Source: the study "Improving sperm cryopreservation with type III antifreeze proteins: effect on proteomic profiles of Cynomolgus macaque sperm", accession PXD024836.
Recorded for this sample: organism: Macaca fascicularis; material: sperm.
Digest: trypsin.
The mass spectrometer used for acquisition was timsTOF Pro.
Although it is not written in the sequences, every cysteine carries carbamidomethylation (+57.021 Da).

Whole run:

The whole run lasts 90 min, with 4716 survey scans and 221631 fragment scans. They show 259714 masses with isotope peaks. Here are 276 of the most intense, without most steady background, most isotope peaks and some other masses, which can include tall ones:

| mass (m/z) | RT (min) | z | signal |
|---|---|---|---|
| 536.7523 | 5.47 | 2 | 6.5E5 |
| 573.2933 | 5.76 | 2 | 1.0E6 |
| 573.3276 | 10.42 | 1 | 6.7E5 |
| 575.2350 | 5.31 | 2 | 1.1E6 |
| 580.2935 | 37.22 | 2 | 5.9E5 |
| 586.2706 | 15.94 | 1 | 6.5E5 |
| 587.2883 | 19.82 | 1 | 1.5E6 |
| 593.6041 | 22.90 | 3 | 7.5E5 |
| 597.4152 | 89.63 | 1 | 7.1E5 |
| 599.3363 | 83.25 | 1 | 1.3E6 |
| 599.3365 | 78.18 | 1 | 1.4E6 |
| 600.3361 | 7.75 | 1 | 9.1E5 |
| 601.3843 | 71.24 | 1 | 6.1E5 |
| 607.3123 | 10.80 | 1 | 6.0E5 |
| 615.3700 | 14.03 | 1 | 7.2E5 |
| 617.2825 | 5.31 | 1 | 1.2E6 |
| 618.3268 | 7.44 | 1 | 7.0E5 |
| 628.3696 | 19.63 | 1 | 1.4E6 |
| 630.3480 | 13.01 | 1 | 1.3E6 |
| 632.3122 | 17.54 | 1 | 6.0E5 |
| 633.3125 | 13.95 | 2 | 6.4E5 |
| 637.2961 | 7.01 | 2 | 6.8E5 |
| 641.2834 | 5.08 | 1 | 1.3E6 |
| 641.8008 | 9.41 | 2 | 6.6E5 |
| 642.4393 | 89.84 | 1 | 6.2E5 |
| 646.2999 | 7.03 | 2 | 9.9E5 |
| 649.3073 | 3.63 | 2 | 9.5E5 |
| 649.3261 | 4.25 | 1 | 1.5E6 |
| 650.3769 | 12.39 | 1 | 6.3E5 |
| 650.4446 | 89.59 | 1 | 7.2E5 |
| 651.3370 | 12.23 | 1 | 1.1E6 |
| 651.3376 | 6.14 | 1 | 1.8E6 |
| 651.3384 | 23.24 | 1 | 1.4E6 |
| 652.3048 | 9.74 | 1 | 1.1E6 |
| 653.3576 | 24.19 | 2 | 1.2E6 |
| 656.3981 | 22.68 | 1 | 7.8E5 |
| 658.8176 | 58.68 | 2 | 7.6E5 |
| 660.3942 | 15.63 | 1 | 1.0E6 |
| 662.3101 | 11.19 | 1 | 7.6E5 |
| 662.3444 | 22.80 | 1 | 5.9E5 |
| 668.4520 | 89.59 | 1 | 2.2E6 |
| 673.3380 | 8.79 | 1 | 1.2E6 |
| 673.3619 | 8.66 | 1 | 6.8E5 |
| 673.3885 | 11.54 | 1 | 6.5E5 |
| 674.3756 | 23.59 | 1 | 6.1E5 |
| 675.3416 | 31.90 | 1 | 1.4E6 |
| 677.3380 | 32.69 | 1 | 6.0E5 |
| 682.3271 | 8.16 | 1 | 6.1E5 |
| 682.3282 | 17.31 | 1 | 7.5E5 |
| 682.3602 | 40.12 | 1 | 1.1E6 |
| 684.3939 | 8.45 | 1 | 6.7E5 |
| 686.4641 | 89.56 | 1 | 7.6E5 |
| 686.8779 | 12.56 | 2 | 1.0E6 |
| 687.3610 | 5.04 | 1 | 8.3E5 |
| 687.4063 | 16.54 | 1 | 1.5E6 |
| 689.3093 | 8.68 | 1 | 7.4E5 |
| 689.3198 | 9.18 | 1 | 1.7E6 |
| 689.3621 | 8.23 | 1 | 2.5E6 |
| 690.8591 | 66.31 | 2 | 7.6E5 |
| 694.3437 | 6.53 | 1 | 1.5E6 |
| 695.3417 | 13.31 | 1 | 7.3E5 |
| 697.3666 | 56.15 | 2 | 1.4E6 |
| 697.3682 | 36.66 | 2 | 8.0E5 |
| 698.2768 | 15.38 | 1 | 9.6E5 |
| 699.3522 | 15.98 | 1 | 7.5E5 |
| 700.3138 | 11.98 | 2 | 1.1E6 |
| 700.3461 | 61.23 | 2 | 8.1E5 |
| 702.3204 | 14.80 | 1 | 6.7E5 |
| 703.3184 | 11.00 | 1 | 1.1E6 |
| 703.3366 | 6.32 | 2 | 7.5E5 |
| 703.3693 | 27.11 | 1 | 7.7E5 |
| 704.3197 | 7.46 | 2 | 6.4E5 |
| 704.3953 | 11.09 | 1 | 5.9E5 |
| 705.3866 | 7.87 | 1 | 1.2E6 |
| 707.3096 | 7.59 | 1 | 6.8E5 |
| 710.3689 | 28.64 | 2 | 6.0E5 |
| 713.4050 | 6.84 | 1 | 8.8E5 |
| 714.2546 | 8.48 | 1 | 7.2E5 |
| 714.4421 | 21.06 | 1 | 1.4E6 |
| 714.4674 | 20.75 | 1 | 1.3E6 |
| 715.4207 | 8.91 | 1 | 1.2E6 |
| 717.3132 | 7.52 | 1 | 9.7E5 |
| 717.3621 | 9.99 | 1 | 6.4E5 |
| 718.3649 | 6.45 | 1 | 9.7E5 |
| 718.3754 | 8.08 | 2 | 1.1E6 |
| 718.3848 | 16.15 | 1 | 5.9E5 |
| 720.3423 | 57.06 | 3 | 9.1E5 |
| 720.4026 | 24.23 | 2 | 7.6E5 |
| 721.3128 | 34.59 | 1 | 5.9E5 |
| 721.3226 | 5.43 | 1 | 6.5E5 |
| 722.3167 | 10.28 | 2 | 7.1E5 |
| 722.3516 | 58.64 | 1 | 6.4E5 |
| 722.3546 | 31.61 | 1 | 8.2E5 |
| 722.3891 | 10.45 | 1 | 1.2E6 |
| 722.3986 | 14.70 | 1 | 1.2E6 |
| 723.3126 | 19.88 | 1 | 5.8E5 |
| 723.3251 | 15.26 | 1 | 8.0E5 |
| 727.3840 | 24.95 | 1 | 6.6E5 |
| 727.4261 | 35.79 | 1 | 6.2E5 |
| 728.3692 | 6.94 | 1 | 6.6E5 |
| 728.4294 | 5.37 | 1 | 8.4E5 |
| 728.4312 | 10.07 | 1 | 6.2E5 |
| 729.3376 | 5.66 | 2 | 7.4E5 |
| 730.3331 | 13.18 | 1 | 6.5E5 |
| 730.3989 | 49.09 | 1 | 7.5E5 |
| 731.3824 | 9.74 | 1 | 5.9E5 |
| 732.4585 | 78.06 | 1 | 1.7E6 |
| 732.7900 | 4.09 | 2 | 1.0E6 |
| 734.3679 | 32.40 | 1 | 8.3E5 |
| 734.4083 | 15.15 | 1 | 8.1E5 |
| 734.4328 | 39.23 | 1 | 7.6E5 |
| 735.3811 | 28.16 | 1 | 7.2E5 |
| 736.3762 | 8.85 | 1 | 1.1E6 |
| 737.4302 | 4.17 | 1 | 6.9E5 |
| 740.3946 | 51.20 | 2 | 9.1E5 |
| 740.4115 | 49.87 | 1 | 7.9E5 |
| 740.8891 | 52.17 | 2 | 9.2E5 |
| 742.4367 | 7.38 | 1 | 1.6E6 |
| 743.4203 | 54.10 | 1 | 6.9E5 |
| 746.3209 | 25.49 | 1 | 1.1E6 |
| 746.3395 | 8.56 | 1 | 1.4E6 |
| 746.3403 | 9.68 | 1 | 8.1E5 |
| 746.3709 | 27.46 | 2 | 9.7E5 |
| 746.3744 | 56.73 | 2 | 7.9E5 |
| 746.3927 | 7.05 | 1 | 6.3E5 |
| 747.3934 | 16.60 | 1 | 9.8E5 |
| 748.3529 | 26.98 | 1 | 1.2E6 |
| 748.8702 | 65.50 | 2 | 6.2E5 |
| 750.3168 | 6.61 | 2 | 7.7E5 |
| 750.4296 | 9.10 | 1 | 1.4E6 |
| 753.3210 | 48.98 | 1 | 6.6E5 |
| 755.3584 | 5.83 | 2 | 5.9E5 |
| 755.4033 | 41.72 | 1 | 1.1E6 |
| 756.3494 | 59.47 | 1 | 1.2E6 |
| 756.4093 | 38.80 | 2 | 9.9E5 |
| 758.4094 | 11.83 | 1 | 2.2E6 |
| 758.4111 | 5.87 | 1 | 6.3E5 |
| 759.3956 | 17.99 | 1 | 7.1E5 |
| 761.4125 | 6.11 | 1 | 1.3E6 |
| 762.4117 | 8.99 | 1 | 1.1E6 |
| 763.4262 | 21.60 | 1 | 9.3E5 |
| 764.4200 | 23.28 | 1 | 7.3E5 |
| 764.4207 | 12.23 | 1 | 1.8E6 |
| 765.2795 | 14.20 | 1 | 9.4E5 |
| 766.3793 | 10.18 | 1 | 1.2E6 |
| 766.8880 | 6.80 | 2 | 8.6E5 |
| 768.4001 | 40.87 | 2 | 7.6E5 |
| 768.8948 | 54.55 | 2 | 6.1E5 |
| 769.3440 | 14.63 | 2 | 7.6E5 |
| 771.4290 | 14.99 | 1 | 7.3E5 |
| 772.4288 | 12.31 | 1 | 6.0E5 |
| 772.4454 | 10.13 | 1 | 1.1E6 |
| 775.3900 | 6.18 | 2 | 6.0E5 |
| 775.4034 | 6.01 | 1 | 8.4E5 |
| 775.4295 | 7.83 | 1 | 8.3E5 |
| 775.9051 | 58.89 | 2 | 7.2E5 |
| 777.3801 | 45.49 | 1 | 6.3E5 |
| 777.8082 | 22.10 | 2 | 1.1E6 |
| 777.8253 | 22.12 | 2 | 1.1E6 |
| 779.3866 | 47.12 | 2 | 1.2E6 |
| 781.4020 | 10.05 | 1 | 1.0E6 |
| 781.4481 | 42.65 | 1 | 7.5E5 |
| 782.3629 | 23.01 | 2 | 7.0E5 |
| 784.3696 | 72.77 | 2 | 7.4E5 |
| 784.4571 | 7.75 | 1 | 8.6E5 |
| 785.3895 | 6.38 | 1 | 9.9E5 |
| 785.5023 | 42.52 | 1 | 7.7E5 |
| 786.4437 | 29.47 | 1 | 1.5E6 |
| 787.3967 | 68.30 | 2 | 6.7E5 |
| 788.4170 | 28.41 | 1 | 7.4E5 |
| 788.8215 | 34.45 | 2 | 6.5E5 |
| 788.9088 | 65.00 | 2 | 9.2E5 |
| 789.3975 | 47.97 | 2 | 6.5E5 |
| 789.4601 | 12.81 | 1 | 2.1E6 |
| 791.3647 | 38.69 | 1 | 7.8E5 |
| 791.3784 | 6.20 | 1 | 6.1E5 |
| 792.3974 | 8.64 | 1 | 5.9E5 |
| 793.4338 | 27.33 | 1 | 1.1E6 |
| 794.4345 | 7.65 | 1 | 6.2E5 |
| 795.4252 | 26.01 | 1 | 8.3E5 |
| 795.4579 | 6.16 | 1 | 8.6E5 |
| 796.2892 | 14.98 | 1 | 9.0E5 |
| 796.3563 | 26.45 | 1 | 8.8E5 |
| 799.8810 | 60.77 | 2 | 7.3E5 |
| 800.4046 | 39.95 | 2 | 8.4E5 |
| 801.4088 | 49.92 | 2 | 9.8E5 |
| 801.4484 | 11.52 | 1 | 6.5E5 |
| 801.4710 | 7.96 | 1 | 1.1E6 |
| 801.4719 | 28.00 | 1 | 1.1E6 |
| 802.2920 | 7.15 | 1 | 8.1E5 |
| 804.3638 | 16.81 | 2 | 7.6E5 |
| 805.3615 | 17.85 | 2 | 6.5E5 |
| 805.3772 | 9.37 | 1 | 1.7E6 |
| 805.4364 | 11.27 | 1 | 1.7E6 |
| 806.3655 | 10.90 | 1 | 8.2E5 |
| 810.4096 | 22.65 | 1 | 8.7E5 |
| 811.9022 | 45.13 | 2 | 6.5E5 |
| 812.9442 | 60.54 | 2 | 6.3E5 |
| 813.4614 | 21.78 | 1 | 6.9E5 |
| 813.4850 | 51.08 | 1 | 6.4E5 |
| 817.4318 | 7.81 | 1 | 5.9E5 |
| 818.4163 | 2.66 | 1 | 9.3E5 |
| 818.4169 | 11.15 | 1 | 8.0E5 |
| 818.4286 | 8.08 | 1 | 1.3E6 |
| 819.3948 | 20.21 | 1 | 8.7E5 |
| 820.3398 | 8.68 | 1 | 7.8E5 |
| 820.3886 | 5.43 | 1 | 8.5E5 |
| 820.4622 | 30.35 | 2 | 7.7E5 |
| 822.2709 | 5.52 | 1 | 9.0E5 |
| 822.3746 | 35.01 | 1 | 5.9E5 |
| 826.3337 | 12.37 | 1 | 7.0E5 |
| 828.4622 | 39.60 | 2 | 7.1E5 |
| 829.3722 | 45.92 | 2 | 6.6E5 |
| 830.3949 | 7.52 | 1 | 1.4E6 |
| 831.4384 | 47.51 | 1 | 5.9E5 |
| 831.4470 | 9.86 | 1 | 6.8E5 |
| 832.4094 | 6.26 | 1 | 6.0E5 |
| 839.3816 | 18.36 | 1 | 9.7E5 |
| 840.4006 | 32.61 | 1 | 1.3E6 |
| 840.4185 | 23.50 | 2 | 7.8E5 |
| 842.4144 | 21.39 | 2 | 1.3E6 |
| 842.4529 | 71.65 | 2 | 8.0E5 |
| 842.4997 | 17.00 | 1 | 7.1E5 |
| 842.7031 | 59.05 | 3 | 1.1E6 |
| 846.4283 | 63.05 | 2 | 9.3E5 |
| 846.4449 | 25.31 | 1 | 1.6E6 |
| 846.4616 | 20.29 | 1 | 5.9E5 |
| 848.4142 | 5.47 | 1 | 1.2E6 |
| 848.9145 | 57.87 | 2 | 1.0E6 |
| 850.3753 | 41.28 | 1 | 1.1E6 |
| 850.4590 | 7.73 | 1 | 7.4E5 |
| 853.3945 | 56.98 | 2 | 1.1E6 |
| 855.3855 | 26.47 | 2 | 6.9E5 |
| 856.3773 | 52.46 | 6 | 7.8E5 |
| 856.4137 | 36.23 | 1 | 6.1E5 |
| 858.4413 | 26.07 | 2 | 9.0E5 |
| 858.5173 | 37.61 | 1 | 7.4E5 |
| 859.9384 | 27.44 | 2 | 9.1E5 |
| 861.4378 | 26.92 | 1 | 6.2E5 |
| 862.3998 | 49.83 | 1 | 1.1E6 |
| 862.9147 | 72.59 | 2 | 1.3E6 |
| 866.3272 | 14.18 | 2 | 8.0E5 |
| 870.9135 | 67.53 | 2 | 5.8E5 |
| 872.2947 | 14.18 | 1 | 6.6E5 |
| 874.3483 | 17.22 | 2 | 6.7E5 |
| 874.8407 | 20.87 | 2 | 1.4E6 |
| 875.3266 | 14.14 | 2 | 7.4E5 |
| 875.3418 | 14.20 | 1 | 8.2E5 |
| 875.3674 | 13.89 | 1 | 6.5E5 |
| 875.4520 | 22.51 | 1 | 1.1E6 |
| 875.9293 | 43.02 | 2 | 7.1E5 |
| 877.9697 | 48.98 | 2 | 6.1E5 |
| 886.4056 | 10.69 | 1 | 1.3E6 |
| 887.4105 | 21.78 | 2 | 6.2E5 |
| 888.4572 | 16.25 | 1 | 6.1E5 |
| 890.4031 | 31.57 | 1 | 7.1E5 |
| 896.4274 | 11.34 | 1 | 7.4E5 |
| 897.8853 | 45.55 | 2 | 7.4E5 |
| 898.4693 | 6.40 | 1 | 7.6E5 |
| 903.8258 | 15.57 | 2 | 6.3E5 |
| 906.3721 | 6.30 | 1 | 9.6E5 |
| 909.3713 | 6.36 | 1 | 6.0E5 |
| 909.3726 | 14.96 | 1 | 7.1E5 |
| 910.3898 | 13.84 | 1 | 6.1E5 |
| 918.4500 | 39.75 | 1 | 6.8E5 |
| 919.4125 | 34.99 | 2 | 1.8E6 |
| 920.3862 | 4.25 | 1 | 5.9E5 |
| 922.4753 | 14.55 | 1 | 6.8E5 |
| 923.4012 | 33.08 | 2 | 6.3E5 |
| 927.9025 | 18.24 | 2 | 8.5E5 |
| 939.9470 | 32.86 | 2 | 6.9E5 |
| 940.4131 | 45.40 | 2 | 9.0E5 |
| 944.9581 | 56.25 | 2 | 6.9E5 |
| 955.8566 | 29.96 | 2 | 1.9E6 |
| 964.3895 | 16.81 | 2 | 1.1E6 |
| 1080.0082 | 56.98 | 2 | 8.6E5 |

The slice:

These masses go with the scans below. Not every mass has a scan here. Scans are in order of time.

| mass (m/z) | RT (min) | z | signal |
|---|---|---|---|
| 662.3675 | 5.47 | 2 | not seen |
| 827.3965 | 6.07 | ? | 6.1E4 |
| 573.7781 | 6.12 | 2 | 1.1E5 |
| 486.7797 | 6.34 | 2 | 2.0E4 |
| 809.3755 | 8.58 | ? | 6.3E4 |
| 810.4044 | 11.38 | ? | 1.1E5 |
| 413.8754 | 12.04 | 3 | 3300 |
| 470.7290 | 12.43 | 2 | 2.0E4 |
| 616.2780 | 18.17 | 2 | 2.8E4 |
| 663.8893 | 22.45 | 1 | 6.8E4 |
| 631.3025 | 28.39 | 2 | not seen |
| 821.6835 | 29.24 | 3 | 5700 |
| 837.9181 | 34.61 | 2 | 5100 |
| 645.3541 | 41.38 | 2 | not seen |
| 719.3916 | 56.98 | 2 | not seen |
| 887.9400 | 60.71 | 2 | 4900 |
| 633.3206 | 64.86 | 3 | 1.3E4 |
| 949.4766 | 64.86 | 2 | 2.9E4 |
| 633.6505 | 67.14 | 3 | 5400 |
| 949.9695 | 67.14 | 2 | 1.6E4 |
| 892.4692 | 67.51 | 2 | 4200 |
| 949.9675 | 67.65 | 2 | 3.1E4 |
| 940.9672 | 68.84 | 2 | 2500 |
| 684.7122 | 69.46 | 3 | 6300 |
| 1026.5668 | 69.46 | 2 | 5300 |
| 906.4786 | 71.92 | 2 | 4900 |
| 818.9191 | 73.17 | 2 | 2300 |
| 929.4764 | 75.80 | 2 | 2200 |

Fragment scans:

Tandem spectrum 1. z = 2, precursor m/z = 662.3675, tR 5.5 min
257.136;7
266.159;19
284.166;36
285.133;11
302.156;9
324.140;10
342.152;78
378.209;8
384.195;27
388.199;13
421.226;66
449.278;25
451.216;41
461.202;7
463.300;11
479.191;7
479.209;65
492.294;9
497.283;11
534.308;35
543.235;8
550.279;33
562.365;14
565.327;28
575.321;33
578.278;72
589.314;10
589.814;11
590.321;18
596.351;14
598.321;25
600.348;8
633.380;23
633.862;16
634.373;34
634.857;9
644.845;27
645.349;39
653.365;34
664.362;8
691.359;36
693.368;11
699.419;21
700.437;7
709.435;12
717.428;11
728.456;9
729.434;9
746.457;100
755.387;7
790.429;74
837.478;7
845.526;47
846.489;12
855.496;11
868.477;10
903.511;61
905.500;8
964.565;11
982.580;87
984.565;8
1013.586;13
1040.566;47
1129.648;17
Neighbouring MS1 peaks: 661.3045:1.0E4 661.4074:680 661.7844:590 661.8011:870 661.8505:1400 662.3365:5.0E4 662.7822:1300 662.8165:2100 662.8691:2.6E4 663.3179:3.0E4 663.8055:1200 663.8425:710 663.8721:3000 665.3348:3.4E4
Fragment ions:
* 257.136 = HF-CO internal
* 266.159 = y2-H2O
* 284.166 = y2
* 285.133 = HF internal
* 324.140 = b3-H2O
* 342.152 = b3
* 384.195 = FHV internal
* 421.226 = y3
* 449.278 = HVIV internal
* 451.216 = a4
* 461.202 = b4-H2O
* 463.300 = IVIH internal
* 479.209 = b4
* 497.283 = FHVI internal
* 534.308 = y4
* 550.279 = a5
* 565.327 = y9++
* 578.278 = b5
* 589.314 = b10++
* 589.814 = b10++ M+1
* 633.380 = y5
* 633.862 = y10++
* 653.365 = p-H2O++
* 691.359 = b6
* 729.434 = y6-NH3
* 746.457 = y6
* 790.429 = b7
* 845.526 = y7
* 903.511 = b8
* 982.580 = y8
* 1040.566 = b9
* 1129.648 = y9
Possible sequences:
1. GHFHVIVIHHK, probability 99%

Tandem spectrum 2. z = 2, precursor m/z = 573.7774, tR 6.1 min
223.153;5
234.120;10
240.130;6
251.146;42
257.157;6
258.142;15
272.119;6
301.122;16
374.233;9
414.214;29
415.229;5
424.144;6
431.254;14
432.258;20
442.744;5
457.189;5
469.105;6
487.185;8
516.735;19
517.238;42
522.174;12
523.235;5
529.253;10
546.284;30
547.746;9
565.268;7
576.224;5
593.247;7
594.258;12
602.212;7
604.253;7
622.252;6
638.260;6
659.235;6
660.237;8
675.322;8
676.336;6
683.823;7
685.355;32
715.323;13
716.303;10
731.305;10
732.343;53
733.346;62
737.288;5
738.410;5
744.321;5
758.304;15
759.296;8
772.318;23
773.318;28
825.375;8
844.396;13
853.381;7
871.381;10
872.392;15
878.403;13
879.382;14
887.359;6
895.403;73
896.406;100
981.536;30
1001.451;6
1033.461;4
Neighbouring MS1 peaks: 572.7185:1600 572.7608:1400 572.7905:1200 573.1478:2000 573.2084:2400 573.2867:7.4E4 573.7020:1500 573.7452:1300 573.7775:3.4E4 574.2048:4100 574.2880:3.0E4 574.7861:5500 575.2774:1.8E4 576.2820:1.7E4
Fragment ions: none made
Possible sequences: no confident match

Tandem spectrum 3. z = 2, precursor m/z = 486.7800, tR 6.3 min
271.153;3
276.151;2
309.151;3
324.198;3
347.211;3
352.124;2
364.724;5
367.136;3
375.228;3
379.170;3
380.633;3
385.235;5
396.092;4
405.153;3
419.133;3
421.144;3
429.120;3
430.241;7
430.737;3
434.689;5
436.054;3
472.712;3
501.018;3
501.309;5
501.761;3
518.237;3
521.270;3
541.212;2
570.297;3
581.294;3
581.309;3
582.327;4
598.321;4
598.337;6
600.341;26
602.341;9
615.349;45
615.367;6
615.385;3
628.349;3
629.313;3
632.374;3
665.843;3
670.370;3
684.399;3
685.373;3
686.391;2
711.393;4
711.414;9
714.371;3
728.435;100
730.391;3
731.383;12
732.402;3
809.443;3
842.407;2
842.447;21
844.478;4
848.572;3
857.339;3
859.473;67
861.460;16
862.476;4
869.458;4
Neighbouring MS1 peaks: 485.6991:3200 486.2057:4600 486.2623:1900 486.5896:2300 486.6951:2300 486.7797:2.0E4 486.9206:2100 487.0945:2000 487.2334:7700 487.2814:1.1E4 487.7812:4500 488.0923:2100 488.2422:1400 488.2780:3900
Fragment ions:
* 364.724 = y6++
* 430.241 = y7++
* 501.309 = y4
* 598.321 = y5-NH3
* 615.349 = y5
* 628.349 = b5
* 711.414 = y6-NH3
* 728.435 = y6
* 842.447 = y7-NH3
* 859.473 = y7
Possible sequences:
1. IMLNRPTK, probability 85%

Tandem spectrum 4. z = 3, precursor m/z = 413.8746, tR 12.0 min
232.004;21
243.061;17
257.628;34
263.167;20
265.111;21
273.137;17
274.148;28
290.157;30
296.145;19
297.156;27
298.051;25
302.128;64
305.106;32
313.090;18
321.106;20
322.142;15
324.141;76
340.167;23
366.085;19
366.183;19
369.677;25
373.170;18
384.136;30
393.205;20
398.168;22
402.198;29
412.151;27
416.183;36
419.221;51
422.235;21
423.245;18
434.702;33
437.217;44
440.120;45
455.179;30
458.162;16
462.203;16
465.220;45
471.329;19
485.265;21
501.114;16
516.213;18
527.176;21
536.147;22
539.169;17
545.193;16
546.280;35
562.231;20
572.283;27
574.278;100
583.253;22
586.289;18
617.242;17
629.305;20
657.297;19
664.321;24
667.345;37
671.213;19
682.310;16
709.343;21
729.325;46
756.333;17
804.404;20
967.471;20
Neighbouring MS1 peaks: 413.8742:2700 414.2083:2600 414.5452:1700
Fragment ions: none made
Possible sequences: no confident match

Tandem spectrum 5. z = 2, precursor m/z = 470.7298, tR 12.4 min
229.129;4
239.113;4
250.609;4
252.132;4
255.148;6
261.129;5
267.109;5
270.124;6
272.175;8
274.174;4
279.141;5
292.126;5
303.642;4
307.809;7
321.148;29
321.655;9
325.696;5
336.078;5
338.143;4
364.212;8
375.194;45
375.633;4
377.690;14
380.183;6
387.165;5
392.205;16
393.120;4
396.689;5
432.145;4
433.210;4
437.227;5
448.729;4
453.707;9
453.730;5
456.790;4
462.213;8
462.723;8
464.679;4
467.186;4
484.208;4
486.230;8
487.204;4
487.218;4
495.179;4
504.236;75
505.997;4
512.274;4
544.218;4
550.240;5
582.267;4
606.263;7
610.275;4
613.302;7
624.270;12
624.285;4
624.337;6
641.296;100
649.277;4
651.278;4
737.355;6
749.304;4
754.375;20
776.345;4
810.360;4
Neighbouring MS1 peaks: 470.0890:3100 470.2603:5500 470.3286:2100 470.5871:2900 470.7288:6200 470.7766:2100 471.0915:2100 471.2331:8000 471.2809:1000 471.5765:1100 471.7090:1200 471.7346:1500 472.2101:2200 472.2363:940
Fragment ions:
* 272.175 = a2
* 321.148 = y5++
* 338.143 = HEA internal
* 375.194 = y3
* 377.690 = y6++
* 437.227 = b3
* 462.213 = p-NH3++
* 467.186 = HEAE internal
* 486.230 = y4-H2O
* 487.204 = y4-NH3
* 504.236 = y4
* 624.270 = y5-NH3
* 641.296 = y5
* 737.355 = y6-NH3
* 754.375 = y6
Possible sequences:
1. WLHEAER, probability 95%

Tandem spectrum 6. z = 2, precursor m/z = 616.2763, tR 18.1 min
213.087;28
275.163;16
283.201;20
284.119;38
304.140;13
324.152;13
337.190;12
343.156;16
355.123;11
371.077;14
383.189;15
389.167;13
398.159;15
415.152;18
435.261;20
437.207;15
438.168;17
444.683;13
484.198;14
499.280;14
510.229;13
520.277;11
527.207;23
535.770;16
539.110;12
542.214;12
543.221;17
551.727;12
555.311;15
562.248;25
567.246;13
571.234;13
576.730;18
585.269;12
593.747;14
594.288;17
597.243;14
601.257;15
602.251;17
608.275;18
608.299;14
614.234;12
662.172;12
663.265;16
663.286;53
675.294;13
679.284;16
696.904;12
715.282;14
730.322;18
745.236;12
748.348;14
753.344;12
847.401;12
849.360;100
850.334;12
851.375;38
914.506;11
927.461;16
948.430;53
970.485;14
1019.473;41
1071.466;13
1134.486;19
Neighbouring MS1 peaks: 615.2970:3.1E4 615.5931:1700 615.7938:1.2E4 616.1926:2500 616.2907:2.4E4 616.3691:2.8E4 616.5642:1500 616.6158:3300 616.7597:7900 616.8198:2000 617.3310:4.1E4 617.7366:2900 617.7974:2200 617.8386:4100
Fragment ions:
* 213.087 = b2
* 284.119 = b3
* 383.189 = b4
* 510.229 = y8++
* 562.248 = y4
* 663.286 = y5
* 849.360 = y6
* 948.430 = y7
* 1019.473 = y8
* 1134.486 = y9
Possible sequences:
1. PDAVWTEEER, probability 99%

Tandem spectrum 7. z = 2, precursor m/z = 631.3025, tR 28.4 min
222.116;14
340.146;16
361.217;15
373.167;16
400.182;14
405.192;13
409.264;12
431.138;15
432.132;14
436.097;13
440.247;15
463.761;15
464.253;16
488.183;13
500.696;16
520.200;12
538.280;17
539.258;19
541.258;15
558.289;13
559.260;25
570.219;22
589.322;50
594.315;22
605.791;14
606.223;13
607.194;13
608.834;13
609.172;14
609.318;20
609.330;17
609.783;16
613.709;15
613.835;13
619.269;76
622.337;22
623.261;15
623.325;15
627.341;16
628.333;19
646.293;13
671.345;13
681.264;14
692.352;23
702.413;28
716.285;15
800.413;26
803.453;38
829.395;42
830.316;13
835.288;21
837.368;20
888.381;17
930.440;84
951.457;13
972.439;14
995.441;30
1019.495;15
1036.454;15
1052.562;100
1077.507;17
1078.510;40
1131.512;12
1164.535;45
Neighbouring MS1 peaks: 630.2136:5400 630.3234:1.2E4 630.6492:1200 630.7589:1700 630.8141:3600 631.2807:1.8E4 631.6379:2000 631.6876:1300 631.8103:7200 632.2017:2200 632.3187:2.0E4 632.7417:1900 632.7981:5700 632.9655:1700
Fragment ions:
* 539.258 = y9++
* 609.330 = y5-H2O
* 627.341 = y5
* 829.395 = y7
* 930.440 = y8
* 1077.507 = y9
* 1164.535 = y10
Possible sequences:
1. PSFTSDTEHLK, probability 99%

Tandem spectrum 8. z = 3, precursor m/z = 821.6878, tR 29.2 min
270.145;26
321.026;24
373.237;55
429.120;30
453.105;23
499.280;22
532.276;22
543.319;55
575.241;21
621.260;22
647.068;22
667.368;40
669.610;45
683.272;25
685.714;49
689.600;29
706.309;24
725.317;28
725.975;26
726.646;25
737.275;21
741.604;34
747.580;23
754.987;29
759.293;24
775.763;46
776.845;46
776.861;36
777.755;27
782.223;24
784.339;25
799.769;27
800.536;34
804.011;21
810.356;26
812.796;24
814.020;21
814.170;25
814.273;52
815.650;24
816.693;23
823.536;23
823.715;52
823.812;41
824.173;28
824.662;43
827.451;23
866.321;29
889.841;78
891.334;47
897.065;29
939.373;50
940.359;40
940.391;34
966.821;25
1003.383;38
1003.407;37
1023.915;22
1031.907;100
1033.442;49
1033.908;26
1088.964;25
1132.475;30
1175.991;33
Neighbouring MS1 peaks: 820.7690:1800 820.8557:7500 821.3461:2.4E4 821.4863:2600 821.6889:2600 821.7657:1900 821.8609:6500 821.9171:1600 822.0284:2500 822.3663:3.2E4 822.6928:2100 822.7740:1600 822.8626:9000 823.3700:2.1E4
Fragment ions:
* 270.145 = b3-H2O
* 575.241 = y5-NH3
* 667.368 = b7-H2O
* 706.309 = y6
* 725.975 = y18+++
* 754.987 = y19+++
* 866.321 = y7
* 889.841 = y14++
* 939.373 = y15++
* 1003.407 = y8
* 1031.907 = y17++
Possible sequences:
1. ISSIGQVQSYMEHHCNNSTDR, probability 90%

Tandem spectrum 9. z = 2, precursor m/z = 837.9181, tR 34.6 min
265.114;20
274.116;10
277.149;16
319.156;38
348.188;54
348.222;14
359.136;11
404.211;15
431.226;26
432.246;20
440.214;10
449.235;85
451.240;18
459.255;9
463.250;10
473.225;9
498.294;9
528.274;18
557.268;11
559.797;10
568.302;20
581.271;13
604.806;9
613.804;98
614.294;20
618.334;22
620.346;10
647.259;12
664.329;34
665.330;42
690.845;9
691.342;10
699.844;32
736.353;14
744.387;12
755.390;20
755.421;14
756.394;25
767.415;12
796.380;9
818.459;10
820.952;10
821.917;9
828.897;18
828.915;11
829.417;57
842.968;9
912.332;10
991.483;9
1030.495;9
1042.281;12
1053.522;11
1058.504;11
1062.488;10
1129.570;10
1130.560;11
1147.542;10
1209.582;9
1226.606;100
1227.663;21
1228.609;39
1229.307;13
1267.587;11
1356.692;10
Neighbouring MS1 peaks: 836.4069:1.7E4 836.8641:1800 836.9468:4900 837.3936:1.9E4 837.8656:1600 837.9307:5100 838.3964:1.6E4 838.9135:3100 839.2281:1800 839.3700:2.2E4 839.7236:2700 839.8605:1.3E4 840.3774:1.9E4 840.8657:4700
Fragment ions:
* 277.149 = b2
* 319.156 = y3
* 348.188 = b3
* 359.136 = TPC internal
* 431.226 = b4-H2O
* 432.246 = y4
* 449.235 = b4
* 528.274 = b5-H2O
* 604.806 = y11-H2O++
* 613.804 = y11++
* 618.334 = y6
* 664.329 = y12++
* 690.845 = y13-H2O++
* 691.342 = y13-NH3++
* 699.844 = y13++
* 736.353 = b13++
* 755.390 = y7
* 756.394 = y14++
* 828.915 = p-H2O++
* 829.417 = p-NH3++
* 1129.570 = y10
* 1209.582 = y11-NH3
* 1226.606 = y11
* 1356.692 = b12
Possible sequences:
1. YLATPCTLHSVIDGK, probability 99%

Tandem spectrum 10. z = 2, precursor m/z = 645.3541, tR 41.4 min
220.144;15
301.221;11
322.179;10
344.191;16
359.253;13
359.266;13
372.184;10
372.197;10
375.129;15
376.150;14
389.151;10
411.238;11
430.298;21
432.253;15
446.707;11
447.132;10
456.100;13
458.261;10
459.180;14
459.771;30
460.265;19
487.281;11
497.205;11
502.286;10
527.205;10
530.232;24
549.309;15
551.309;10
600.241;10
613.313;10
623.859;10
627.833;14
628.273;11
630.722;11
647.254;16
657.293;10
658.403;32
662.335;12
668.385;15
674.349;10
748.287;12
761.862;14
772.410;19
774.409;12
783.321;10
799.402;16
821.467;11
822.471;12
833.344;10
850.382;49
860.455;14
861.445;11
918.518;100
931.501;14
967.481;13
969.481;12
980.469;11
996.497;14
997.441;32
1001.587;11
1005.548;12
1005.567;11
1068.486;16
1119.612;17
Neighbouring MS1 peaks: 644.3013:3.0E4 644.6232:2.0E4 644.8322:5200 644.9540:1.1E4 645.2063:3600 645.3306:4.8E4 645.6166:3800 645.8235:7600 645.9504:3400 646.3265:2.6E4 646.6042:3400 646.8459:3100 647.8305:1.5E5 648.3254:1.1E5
Fragment ions:
* 344.191 = a4
* 359.266 = y3
* 372.184 = b4
* 411.238 = y7++
* 430.298 = y4
* 459.771 = y8++
* 551.309 = y10-H2O++
* 658.403 = y6
* 821.467 = y7
* 918.518 = y8
* 1005.567 = y9
* 1119.612 = y10
Possible sequences:
1. LGNSPYDIALVK, probability 99%

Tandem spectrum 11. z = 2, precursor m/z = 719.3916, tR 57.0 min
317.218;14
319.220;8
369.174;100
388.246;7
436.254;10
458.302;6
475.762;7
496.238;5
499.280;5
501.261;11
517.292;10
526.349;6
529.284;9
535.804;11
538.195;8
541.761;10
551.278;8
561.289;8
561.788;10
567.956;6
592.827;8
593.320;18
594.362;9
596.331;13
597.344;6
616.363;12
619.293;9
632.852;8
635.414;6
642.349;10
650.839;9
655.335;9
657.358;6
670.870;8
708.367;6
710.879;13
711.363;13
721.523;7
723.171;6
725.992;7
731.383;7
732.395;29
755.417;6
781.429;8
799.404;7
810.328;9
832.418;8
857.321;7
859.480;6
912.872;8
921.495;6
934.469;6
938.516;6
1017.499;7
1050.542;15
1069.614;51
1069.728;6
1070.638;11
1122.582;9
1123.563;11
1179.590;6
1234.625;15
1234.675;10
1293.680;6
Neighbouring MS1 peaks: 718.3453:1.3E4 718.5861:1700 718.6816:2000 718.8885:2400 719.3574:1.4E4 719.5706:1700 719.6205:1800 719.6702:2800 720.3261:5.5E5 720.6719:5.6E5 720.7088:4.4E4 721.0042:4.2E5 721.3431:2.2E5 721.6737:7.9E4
Fragment ions:
* 317.218 = y3
* 369.174 = b4
* 388.246 = y4
* 499.280 = y5-H2O
* 517.292 = y5
* 561.289 = b11++
* 561.788 = b11++ M+1
* 592.827 = y11++
* 616.363 = y6
* 642.349 = y12++
* 670.870 = y13++
* 710.879 = p-NH3++
* 731.383 = y7
* 859.480 = y8
* 921.495 = b9
* 1050.542 = b10
* 1069.614 = y10
* 1234.675 = b12
Possible sequences:
1. PGVDPLKDVEALGK, probability 99%

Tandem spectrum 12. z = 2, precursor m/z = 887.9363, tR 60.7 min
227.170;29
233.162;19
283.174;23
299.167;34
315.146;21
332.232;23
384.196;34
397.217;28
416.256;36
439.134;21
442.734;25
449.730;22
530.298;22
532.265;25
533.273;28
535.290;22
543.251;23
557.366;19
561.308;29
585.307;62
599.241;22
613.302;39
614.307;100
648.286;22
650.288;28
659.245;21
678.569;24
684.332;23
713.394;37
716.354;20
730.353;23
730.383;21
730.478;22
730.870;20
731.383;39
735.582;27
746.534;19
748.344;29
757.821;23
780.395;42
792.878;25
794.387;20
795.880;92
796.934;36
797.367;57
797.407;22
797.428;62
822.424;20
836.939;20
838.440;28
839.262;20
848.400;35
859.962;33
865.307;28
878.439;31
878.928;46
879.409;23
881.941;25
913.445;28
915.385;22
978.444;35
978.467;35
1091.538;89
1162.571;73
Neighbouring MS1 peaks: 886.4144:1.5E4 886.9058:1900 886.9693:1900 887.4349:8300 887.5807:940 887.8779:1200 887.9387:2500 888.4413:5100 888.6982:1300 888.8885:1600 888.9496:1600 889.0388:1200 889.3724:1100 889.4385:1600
Fragment ions:
* 299.167 = b3
* 416.256 = y3
* 530.298 = y4
* 585.307 = a5
* 613.302 = b5
* 684.332 = b6
* 716.354 = y6
* 730.353 = y12-NH3++
* 780.395 = b7-NH3
* 795.880 = y13++
* 797.428 = b7
* 878.928 = p-H2O++
* 978.467 = y8
* 1091.538 = y9
* 1162.571 = y10
Possible sequences:
1. ALNQWALDFEGNLQR, probability 99%

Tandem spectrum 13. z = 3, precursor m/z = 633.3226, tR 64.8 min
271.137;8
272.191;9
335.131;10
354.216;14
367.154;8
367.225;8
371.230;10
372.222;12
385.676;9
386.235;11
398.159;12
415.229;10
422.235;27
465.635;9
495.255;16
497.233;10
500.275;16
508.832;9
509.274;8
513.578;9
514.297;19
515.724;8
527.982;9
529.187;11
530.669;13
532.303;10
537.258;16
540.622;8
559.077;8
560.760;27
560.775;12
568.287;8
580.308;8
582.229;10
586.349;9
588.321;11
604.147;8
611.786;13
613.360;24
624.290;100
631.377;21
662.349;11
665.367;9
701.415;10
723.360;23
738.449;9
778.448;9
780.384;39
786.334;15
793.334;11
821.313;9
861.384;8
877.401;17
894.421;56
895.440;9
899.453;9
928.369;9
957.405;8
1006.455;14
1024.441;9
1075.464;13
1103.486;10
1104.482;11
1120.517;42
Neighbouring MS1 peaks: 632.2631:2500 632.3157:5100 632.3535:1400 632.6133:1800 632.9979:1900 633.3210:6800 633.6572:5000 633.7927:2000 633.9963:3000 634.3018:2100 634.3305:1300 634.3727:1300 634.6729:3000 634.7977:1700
Fragment ions:
* 271.137 = NGV internal
* 422.235 = y3
* 495.255 = VTFF internal
* 497.233 = PENGV internal
* 537.258 = y4
* 560.760 = y10++
* 613.360 = b6-H2O
* 624.290 = y5
* 631.377 = b6
* 723.360 = y6
* 778.448 = b7
* 780.384 = y7
* 877.401 = y8-NH3
* 894.421 = y8
* 1006.455 = y9-NH3
* 1103.486 = y10-NH3
* 1104.482 = y10-NH3 M+1
* 1120.517 = y10
Possible sequences:
1. IAVVTFFPENGVSDFQK, probability 99%

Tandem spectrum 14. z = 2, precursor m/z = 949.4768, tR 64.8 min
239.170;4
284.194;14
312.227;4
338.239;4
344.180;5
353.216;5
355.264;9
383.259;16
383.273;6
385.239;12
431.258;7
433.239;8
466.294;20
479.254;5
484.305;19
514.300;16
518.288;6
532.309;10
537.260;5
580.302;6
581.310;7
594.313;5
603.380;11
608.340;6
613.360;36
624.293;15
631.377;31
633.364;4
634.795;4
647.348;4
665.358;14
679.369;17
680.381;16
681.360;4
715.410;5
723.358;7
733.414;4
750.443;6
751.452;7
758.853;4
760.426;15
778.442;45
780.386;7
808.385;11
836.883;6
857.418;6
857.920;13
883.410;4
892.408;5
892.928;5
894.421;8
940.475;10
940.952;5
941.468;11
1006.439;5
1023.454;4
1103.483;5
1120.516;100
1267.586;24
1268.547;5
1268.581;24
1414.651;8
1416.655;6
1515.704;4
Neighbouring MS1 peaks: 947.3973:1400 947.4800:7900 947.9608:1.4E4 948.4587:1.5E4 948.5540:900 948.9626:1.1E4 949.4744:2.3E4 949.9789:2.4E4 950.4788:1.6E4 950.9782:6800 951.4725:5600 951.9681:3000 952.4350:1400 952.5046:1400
Same neutral mass as scan 13, in a different charge state and at about the same time. Shared peaks include that scan's b6, b7, y4, y5, y6, y7, y8 and y10.
Fragment ions:
* 284.194 = b3
* 355.264 = a4
* 383.259 = b4
* 466.294 = b5-H2O
* 484.305 = b5
* 537.260 = y4
* 603.380 = a6
* 613.360 = b6-H2O
* 624.293 = y5
* 631.377 = b6
* 723.358 = y6
* 750.443 = a7
* 760.426 = b7-H2O
* 778.442 = b7
* 780.386 = y7
* 857.418 = y15++
* 892.928 = y16++
* 894.421 = y8
* 940.475 = p-H2O++
* 940.952 = p-NH3++
* 1006.439 = y9-NH3
* 1023.454 = y9
* 1103.483 = y10-NH3
* 1120.516 = y10
* 1267.586 = y11
* 1268.581 = y11 M+1
* 1414.651 = y12
* 1515.704 = y13
Possible sequences:
1. IAVVTFFPENGVSDFQK, probability 99%

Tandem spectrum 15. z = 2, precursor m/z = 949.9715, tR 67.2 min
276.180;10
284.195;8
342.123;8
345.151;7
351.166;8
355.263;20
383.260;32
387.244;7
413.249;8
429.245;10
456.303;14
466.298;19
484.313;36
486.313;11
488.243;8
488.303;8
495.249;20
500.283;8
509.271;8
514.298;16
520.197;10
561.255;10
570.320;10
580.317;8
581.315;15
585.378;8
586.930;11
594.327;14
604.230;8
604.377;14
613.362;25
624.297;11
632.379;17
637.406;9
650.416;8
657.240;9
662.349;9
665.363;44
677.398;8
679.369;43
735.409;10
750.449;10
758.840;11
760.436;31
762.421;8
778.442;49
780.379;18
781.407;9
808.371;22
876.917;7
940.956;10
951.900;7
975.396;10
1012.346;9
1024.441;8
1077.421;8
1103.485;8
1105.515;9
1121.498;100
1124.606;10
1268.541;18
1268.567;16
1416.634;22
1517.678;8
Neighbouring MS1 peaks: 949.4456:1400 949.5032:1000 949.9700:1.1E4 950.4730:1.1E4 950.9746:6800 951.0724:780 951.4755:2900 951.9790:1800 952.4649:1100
Against scan 13, the neutral mass is about 0.98 Da heavier. Recurring here: that scan's b7, y5 and y7. Shifted by that mass, divided by the ion's charge: that scan's y10 to 1121.498, y10++ to 561.255.
Fragment ions:
* 284.195 = b3
* 342.123 = PEN(deam) internal
* 383.260 = b4
* 466.298 = b5-H2O
* 484.313 = b5
* 561.255 = y10++
* 613.362 = b6-H2O
* 624.297 = y5
* 750.449 = a7
* 758.840 = y13++
* 760.436 = b7-H2O
* 778.442 = b7
* 780.379 = y7
* 808.371 = y14++
* 940.956 = p-H2O++
* 1024.441 = y9
* 1103.485 = y10-H2O
* 1121.498 = y10
* 1268.567 = y11
Possible sequences:
1. IAVVTFFPEN(deam)GVSDFQK, probability 95%

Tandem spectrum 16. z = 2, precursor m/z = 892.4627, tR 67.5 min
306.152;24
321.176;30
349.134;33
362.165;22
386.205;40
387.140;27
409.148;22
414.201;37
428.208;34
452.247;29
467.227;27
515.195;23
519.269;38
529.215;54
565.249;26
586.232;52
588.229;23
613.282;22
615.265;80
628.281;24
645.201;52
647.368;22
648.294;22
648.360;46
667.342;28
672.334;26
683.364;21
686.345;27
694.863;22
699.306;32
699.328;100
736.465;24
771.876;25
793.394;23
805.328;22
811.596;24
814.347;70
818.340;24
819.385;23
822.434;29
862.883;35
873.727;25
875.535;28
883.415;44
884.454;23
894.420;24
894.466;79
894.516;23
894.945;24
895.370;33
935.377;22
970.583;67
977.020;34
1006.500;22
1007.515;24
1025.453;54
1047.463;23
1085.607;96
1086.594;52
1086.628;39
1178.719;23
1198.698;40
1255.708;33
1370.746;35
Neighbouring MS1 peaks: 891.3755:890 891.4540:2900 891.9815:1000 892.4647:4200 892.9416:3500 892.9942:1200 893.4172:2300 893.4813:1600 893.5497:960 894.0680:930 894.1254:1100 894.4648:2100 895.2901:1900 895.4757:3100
Fragment ions:
* 321.176 = y3
* 414.201 = b5
* 529.215 = b6
* 586.232 = b7
* 647.368 = y6
* 699.328 = b8
* 814.347 = b9
* 970.583 = y9
* 1006.500 = b11-H2O
* 1085.607 = y10
* 1198.698 = y11
* 1255.708 = y12
* 1370.746 = y13
Possible sequences:
1. AAAEADGIDPLINVLSSK, probability 90%

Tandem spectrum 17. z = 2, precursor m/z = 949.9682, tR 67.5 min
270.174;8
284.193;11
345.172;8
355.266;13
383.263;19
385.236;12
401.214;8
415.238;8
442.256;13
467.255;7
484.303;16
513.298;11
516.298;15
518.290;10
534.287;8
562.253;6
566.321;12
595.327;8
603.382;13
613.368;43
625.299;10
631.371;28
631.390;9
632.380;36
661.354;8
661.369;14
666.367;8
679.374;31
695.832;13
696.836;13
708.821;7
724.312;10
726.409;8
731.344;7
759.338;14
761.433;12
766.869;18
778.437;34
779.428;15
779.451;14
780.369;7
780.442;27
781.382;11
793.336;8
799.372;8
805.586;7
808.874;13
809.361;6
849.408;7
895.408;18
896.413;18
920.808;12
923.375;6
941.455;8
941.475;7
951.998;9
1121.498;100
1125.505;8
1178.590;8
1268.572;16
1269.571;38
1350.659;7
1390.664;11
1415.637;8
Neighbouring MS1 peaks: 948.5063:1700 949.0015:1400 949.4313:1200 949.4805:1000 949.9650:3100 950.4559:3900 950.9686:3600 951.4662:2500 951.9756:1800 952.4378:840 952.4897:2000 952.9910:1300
The same precursor as scan 15 and at about the same time. Recurring here: scan 15's b3, b4, b5, b7, y7, y10 and y11.
Fragment ions:
* 284.193 = b3
* 355.266 = a4
* 383.263 = b4
* 484.303 = b5
* 603.382 = a6
* 613.368 = b6-H2O
* 631.371 = b6
* 778.437 = b7
* 780.369 = y7
* 799.372 = y14-H2O++
* 849.408 = y15-NH3++
* 895.408 = y8
* 896.413 = y8 M+1
* 941.475 = p-NH3++
* 1121.498 = y10
* 1268.572 = y11
* 1415.637 = y12
Possible sequences:
1. IAVVTFFPEN(deam)GVSDFQK, probability 80%
2. IAVVTFFPENGVSDFQ(deam)K, probability 10%
Localization is not certain.

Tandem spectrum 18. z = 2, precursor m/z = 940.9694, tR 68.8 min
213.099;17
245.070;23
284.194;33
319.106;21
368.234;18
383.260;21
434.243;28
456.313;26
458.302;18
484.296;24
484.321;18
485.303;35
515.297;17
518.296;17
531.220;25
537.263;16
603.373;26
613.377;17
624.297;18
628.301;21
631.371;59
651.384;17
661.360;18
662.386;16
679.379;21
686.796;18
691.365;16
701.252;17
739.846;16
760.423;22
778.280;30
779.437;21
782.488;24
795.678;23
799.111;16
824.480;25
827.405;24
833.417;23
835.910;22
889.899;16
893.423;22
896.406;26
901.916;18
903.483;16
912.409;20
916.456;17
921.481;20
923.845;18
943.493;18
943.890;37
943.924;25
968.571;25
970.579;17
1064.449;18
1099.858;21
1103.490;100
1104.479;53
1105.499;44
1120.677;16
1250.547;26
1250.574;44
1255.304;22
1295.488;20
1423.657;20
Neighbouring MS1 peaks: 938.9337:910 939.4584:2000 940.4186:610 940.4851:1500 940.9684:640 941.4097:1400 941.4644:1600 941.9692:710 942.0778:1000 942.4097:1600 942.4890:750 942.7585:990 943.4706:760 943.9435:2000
Fragment ions:
* 284.194 = b3
* 383.260 = b4
* 456.313 = a5
* 484.321 = b5
* 537.263 = y4
* 613.377 = b6-H2O
* 624.297 = y5
* 631.371 = b6
* 760.423 = b7-H2O
* 1103.490 = y10
* 1250.574 = y11
Possible sequences:
1. IAVVTFFPEN(-nh3)GVSDFQK, probability 35%

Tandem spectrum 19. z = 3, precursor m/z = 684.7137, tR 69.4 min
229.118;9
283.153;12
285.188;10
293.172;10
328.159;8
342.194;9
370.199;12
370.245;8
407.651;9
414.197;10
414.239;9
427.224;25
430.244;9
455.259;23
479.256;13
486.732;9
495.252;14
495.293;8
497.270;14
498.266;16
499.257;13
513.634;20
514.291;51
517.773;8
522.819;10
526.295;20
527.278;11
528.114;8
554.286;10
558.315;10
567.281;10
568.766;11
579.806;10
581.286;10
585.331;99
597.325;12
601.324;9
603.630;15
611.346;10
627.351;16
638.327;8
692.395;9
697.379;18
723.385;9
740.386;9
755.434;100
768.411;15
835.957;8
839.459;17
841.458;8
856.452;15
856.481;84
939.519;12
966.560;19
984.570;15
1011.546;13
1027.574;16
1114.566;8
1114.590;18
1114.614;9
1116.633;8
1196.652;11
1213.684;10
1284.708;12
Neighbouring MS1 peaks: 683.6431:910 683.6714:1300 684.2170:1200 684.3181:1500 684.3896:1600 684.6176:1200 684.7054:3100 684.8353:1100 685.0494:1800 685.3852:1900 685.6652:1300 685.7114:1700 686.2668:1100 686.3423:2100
Fragment ions:
* 229.118 = b2
* 293.172 = y5++
* 342.194 = b3
* 497.270 = y4-NH3
* 514.291 = y4
* 527.278 = b6
* 585.331 = y5
* 697.379 = b8
* 755.434 = y7
* 768.411 = b9
* 839.459 = b10
* 856.481 = y8
* 939.519 = b20++
* 1027.574 = y9
* 1114.614 = y10
* 1196.652 = b13
* 1213.684 = y11
* 1284.708 = y12
Possible sequences:
1. DLLAGGVAAAVSK(carb)TAVAPIER, probability 90%

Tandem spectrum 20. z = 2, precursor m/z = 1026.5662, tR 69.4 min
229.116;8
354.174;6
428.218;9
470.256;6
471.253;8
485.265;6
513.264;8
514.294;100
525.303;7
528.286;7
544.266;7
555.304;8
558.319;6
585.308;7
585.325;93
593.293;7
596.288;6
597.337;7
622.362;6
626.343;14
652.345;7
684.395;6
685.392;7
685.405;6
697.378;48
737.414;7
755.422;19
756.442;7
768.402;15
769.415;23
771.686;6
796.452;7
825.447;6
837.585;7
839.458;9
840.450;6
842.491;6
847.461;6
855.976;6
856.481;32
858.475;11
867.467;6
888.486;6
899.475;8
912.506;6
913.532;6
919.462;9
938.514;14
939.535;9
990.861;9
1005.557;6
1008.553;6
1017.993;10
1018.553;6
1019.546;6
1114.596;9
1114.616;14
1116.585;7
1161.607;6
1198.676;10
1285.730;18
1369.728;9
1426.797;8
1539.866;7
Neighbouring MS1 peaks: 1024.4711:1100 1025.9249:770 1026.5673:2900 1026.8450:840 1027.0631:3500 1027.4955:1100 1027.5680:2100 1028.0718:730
The same neutral mass as scan 19, in a different charge state and at about the same time. The peaks in common include scan 19's b8, b10, b20++, y4, y5, y7, y8 and y10.
Fragment ions:
* 229.116 = b2
* 470.256 = b5
* 514.294 = y4
* 585.325 = y5
* 626.343 = b7
* 684.395 = y6
* 697.378 = b8
* 737.414 = y7-H2O
* 755.422 = y7
* 839.458 = b10
* 847.461 = y18-NH3++
* 855.976 = y18++
* 856.481 = y8
* 912.506 = y19++
* 938.514 = b11
* 939.535 = b20++
* 1114.616 = y10
* 1426.797 = y14
Possible sequences:
1. DLLAGGVAAAVSK(carb)TAVAPIER, probability 75%

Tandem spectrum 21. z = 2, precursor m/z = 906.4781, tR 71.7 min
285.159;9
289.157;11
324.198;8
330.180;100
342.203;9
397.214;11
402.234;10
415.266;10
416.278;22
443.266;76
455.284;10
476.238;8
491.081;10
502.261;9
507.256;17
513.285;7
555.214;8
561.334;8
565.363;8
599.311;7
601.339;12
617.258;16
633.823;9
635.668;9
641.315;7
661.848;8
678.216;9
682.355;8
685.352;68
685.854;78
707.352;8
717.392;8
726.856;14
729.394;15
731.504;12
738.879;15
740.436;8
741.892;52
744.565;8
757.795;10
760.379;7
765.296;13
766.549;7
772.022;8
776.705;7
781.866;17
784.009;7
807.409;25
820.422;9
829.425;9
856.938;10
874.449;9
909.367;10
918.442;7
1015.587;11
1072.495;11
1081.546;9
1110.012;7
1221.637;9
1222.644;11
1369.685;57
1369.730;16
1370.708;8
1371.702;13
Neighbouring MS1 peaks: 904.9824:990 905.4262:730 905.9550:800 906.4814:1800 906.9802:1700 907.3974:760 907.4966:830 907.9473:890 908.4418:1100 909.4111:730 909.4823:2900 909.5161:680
Fragment ions:
* 289.157 = y2
* 330.180 = b3
* 415.266 = a4
* 443.266 = b4
* 601.339 = y5
* 685.352 = y12++
* 685.854 = y12++ M+1
* 729.394 = y6
* 740.436 = b7
* 741.892 = y13++
* 807.409 = y14++
* 856.938 = y15++
* 1369.685 = y12
Possible sequences:
1. VVMIPSLDDIQQAINR, probability 99%

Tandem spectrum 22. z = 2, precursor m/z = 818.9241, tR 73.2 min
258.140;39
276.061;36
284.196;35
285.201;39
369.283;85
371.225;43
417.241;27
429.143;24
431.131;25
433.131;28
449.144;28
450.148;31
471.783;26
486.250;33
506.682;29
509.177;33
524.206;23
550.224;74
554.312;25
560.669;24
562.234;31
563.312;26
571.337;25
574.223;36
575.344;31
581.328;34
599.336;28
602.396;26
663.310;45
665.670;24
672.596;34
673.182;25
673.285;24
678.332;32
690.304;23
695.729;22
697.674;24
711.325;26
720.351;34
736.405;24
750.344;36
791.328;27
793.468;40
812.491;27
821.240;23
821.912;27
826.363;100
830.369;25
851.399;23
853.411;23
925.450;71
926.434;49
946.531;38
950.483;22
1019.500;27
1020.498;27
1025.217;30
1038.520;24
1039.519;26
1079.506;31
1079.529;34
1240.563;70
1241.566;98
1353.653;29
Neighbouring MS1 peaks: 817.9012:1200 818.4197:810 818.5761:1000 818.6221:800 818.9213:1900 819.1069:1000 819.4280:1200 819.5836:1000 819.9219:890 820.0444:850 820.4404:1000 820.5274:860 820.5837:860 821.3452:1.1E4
Fragment ions:
* 258.140 = y2-NH3
* 284.196 = b3
* 371.225 = GLLS internal
* 550.224 = y4
* 571.337 = a6
* 581.328 = b6-H2O
* 599.336 = b6
* 663.310 = y5
* 793.468 = b8-H2O
* 826.363 = y6
* 925.450 = y7
* 1020.498 = y8-H2O
* 1038.520 = y8
* 1039.519 = y8 M+1
* 1240.563 = y10
* 1241.566 = y10 M+1
* 1353.653 = y11
Possible sequences:
1. LGLLSDLVYLDCQK, probability 99%

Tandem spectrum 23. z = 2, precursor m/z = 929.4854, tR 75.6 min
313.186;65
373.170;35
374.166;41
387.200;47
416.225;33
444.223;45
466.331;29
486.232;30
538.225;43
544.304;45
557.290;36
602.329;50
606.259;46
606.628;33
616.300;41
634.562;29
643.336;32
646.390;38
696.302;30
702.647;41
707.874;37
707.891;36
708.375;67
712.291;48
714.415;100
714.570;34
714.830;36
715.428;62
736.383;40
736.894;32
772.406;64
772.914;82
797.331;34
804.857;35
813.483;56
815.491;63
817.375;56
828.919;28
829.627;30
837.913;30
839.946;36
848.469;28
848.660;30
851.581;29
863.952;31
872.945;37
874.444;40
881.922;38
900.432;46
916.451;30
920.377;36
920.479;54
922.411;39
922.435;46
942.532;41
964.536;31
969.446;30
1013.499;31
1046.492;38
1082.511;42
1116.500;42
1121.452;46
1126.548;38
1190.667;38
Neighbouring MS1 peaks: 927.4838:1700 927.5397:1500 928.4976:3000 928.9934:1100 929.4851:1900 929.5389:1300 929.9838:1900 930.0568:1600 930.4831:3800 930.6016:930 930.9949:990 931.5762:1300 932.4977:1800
Fragment ions:
* 374.166 = PEF internal
* 387.200 = b4
* 416.225 = a5
* 444.223 = b5
* 544.304 = y6
* 707.891 = y14++
* 714.415 = y8
* 736.383 = y15++
* 813.483 = y9
* 817.375 = b8
* 828.919 = y17-NH3++
* 863.952 = y18-H2O++
* 872.945 = y18++
* 916.451 = b9
* 920.479 = p-H2O++
* 942.532 = y10
* 1126.548 = b11-H2O
Possible sequences:
1. LAMAGPEFVEVIGGLGAAR, probability 85%

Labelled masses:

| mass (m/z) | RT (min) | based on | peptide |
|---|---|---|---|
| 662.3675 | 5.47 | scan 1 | GHFHVIVIHHK |
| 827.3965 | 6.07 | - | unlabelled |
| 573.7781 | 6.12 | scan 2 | unlabelled |
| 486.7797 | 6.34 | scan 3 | IMLNRPTK |
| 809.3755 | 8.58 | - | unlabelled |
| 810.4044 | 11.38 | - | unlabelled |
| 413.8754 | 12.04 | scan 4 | unlabelled |
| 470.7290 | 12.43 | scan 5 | WLHEAER |
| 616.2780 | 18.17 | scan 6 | PDAVWTEEER |
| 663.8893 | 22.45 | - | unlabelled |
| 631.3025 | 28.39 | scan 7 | PSFTSDTEHLK |
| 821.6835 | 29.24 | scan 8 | ISSIGQVQSYMEHHCNNSTDR |
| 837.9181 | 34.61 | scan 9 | YLATPCTLHSVIDGK |
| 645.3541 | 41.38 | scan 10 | LGNSPYDIALVK |
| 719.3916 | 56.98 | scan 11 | PGVDPLKDVEALGK |
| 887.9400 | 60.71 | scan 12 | ALNQWALDFEGNLQR |
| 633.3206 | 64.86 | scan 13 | IAVVTFFPENGVSDFQK |
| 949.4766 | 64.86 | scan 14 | IAVVTFFPENGVSDFQK |
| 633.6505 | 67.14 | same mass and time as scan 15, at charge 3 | IAVVTFFPEN(deam)GVSDFQK |
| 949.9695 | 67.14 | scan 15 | IAVVTFFPEN(deam)GVSDFQK |
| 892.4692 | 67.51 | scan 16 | AAAEADGIDPLINVLSSK |
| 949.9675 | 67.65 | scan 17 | IAVVTFFPEN(deam)GVSDFQK (site uncertain) |
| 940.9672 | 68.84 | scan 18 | IAVVTFFPEN(-nh3)GVSDFQK (only a guess) |
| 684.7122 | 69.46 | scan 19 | DLLAGGVAAAVSK(carb)TAVAPIER |
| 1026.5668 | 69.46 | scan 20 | DLLAGGVAAAVSK(carb)TAVAPIER (uncertain) |
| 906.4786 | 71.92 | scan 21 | VVMIPSLDDIQQAINR |
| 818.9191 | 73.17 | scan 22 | LGLLSDLVYLDCQK |
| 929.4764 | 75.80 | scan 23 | LAMAGPEFVEVIGGLGAAR |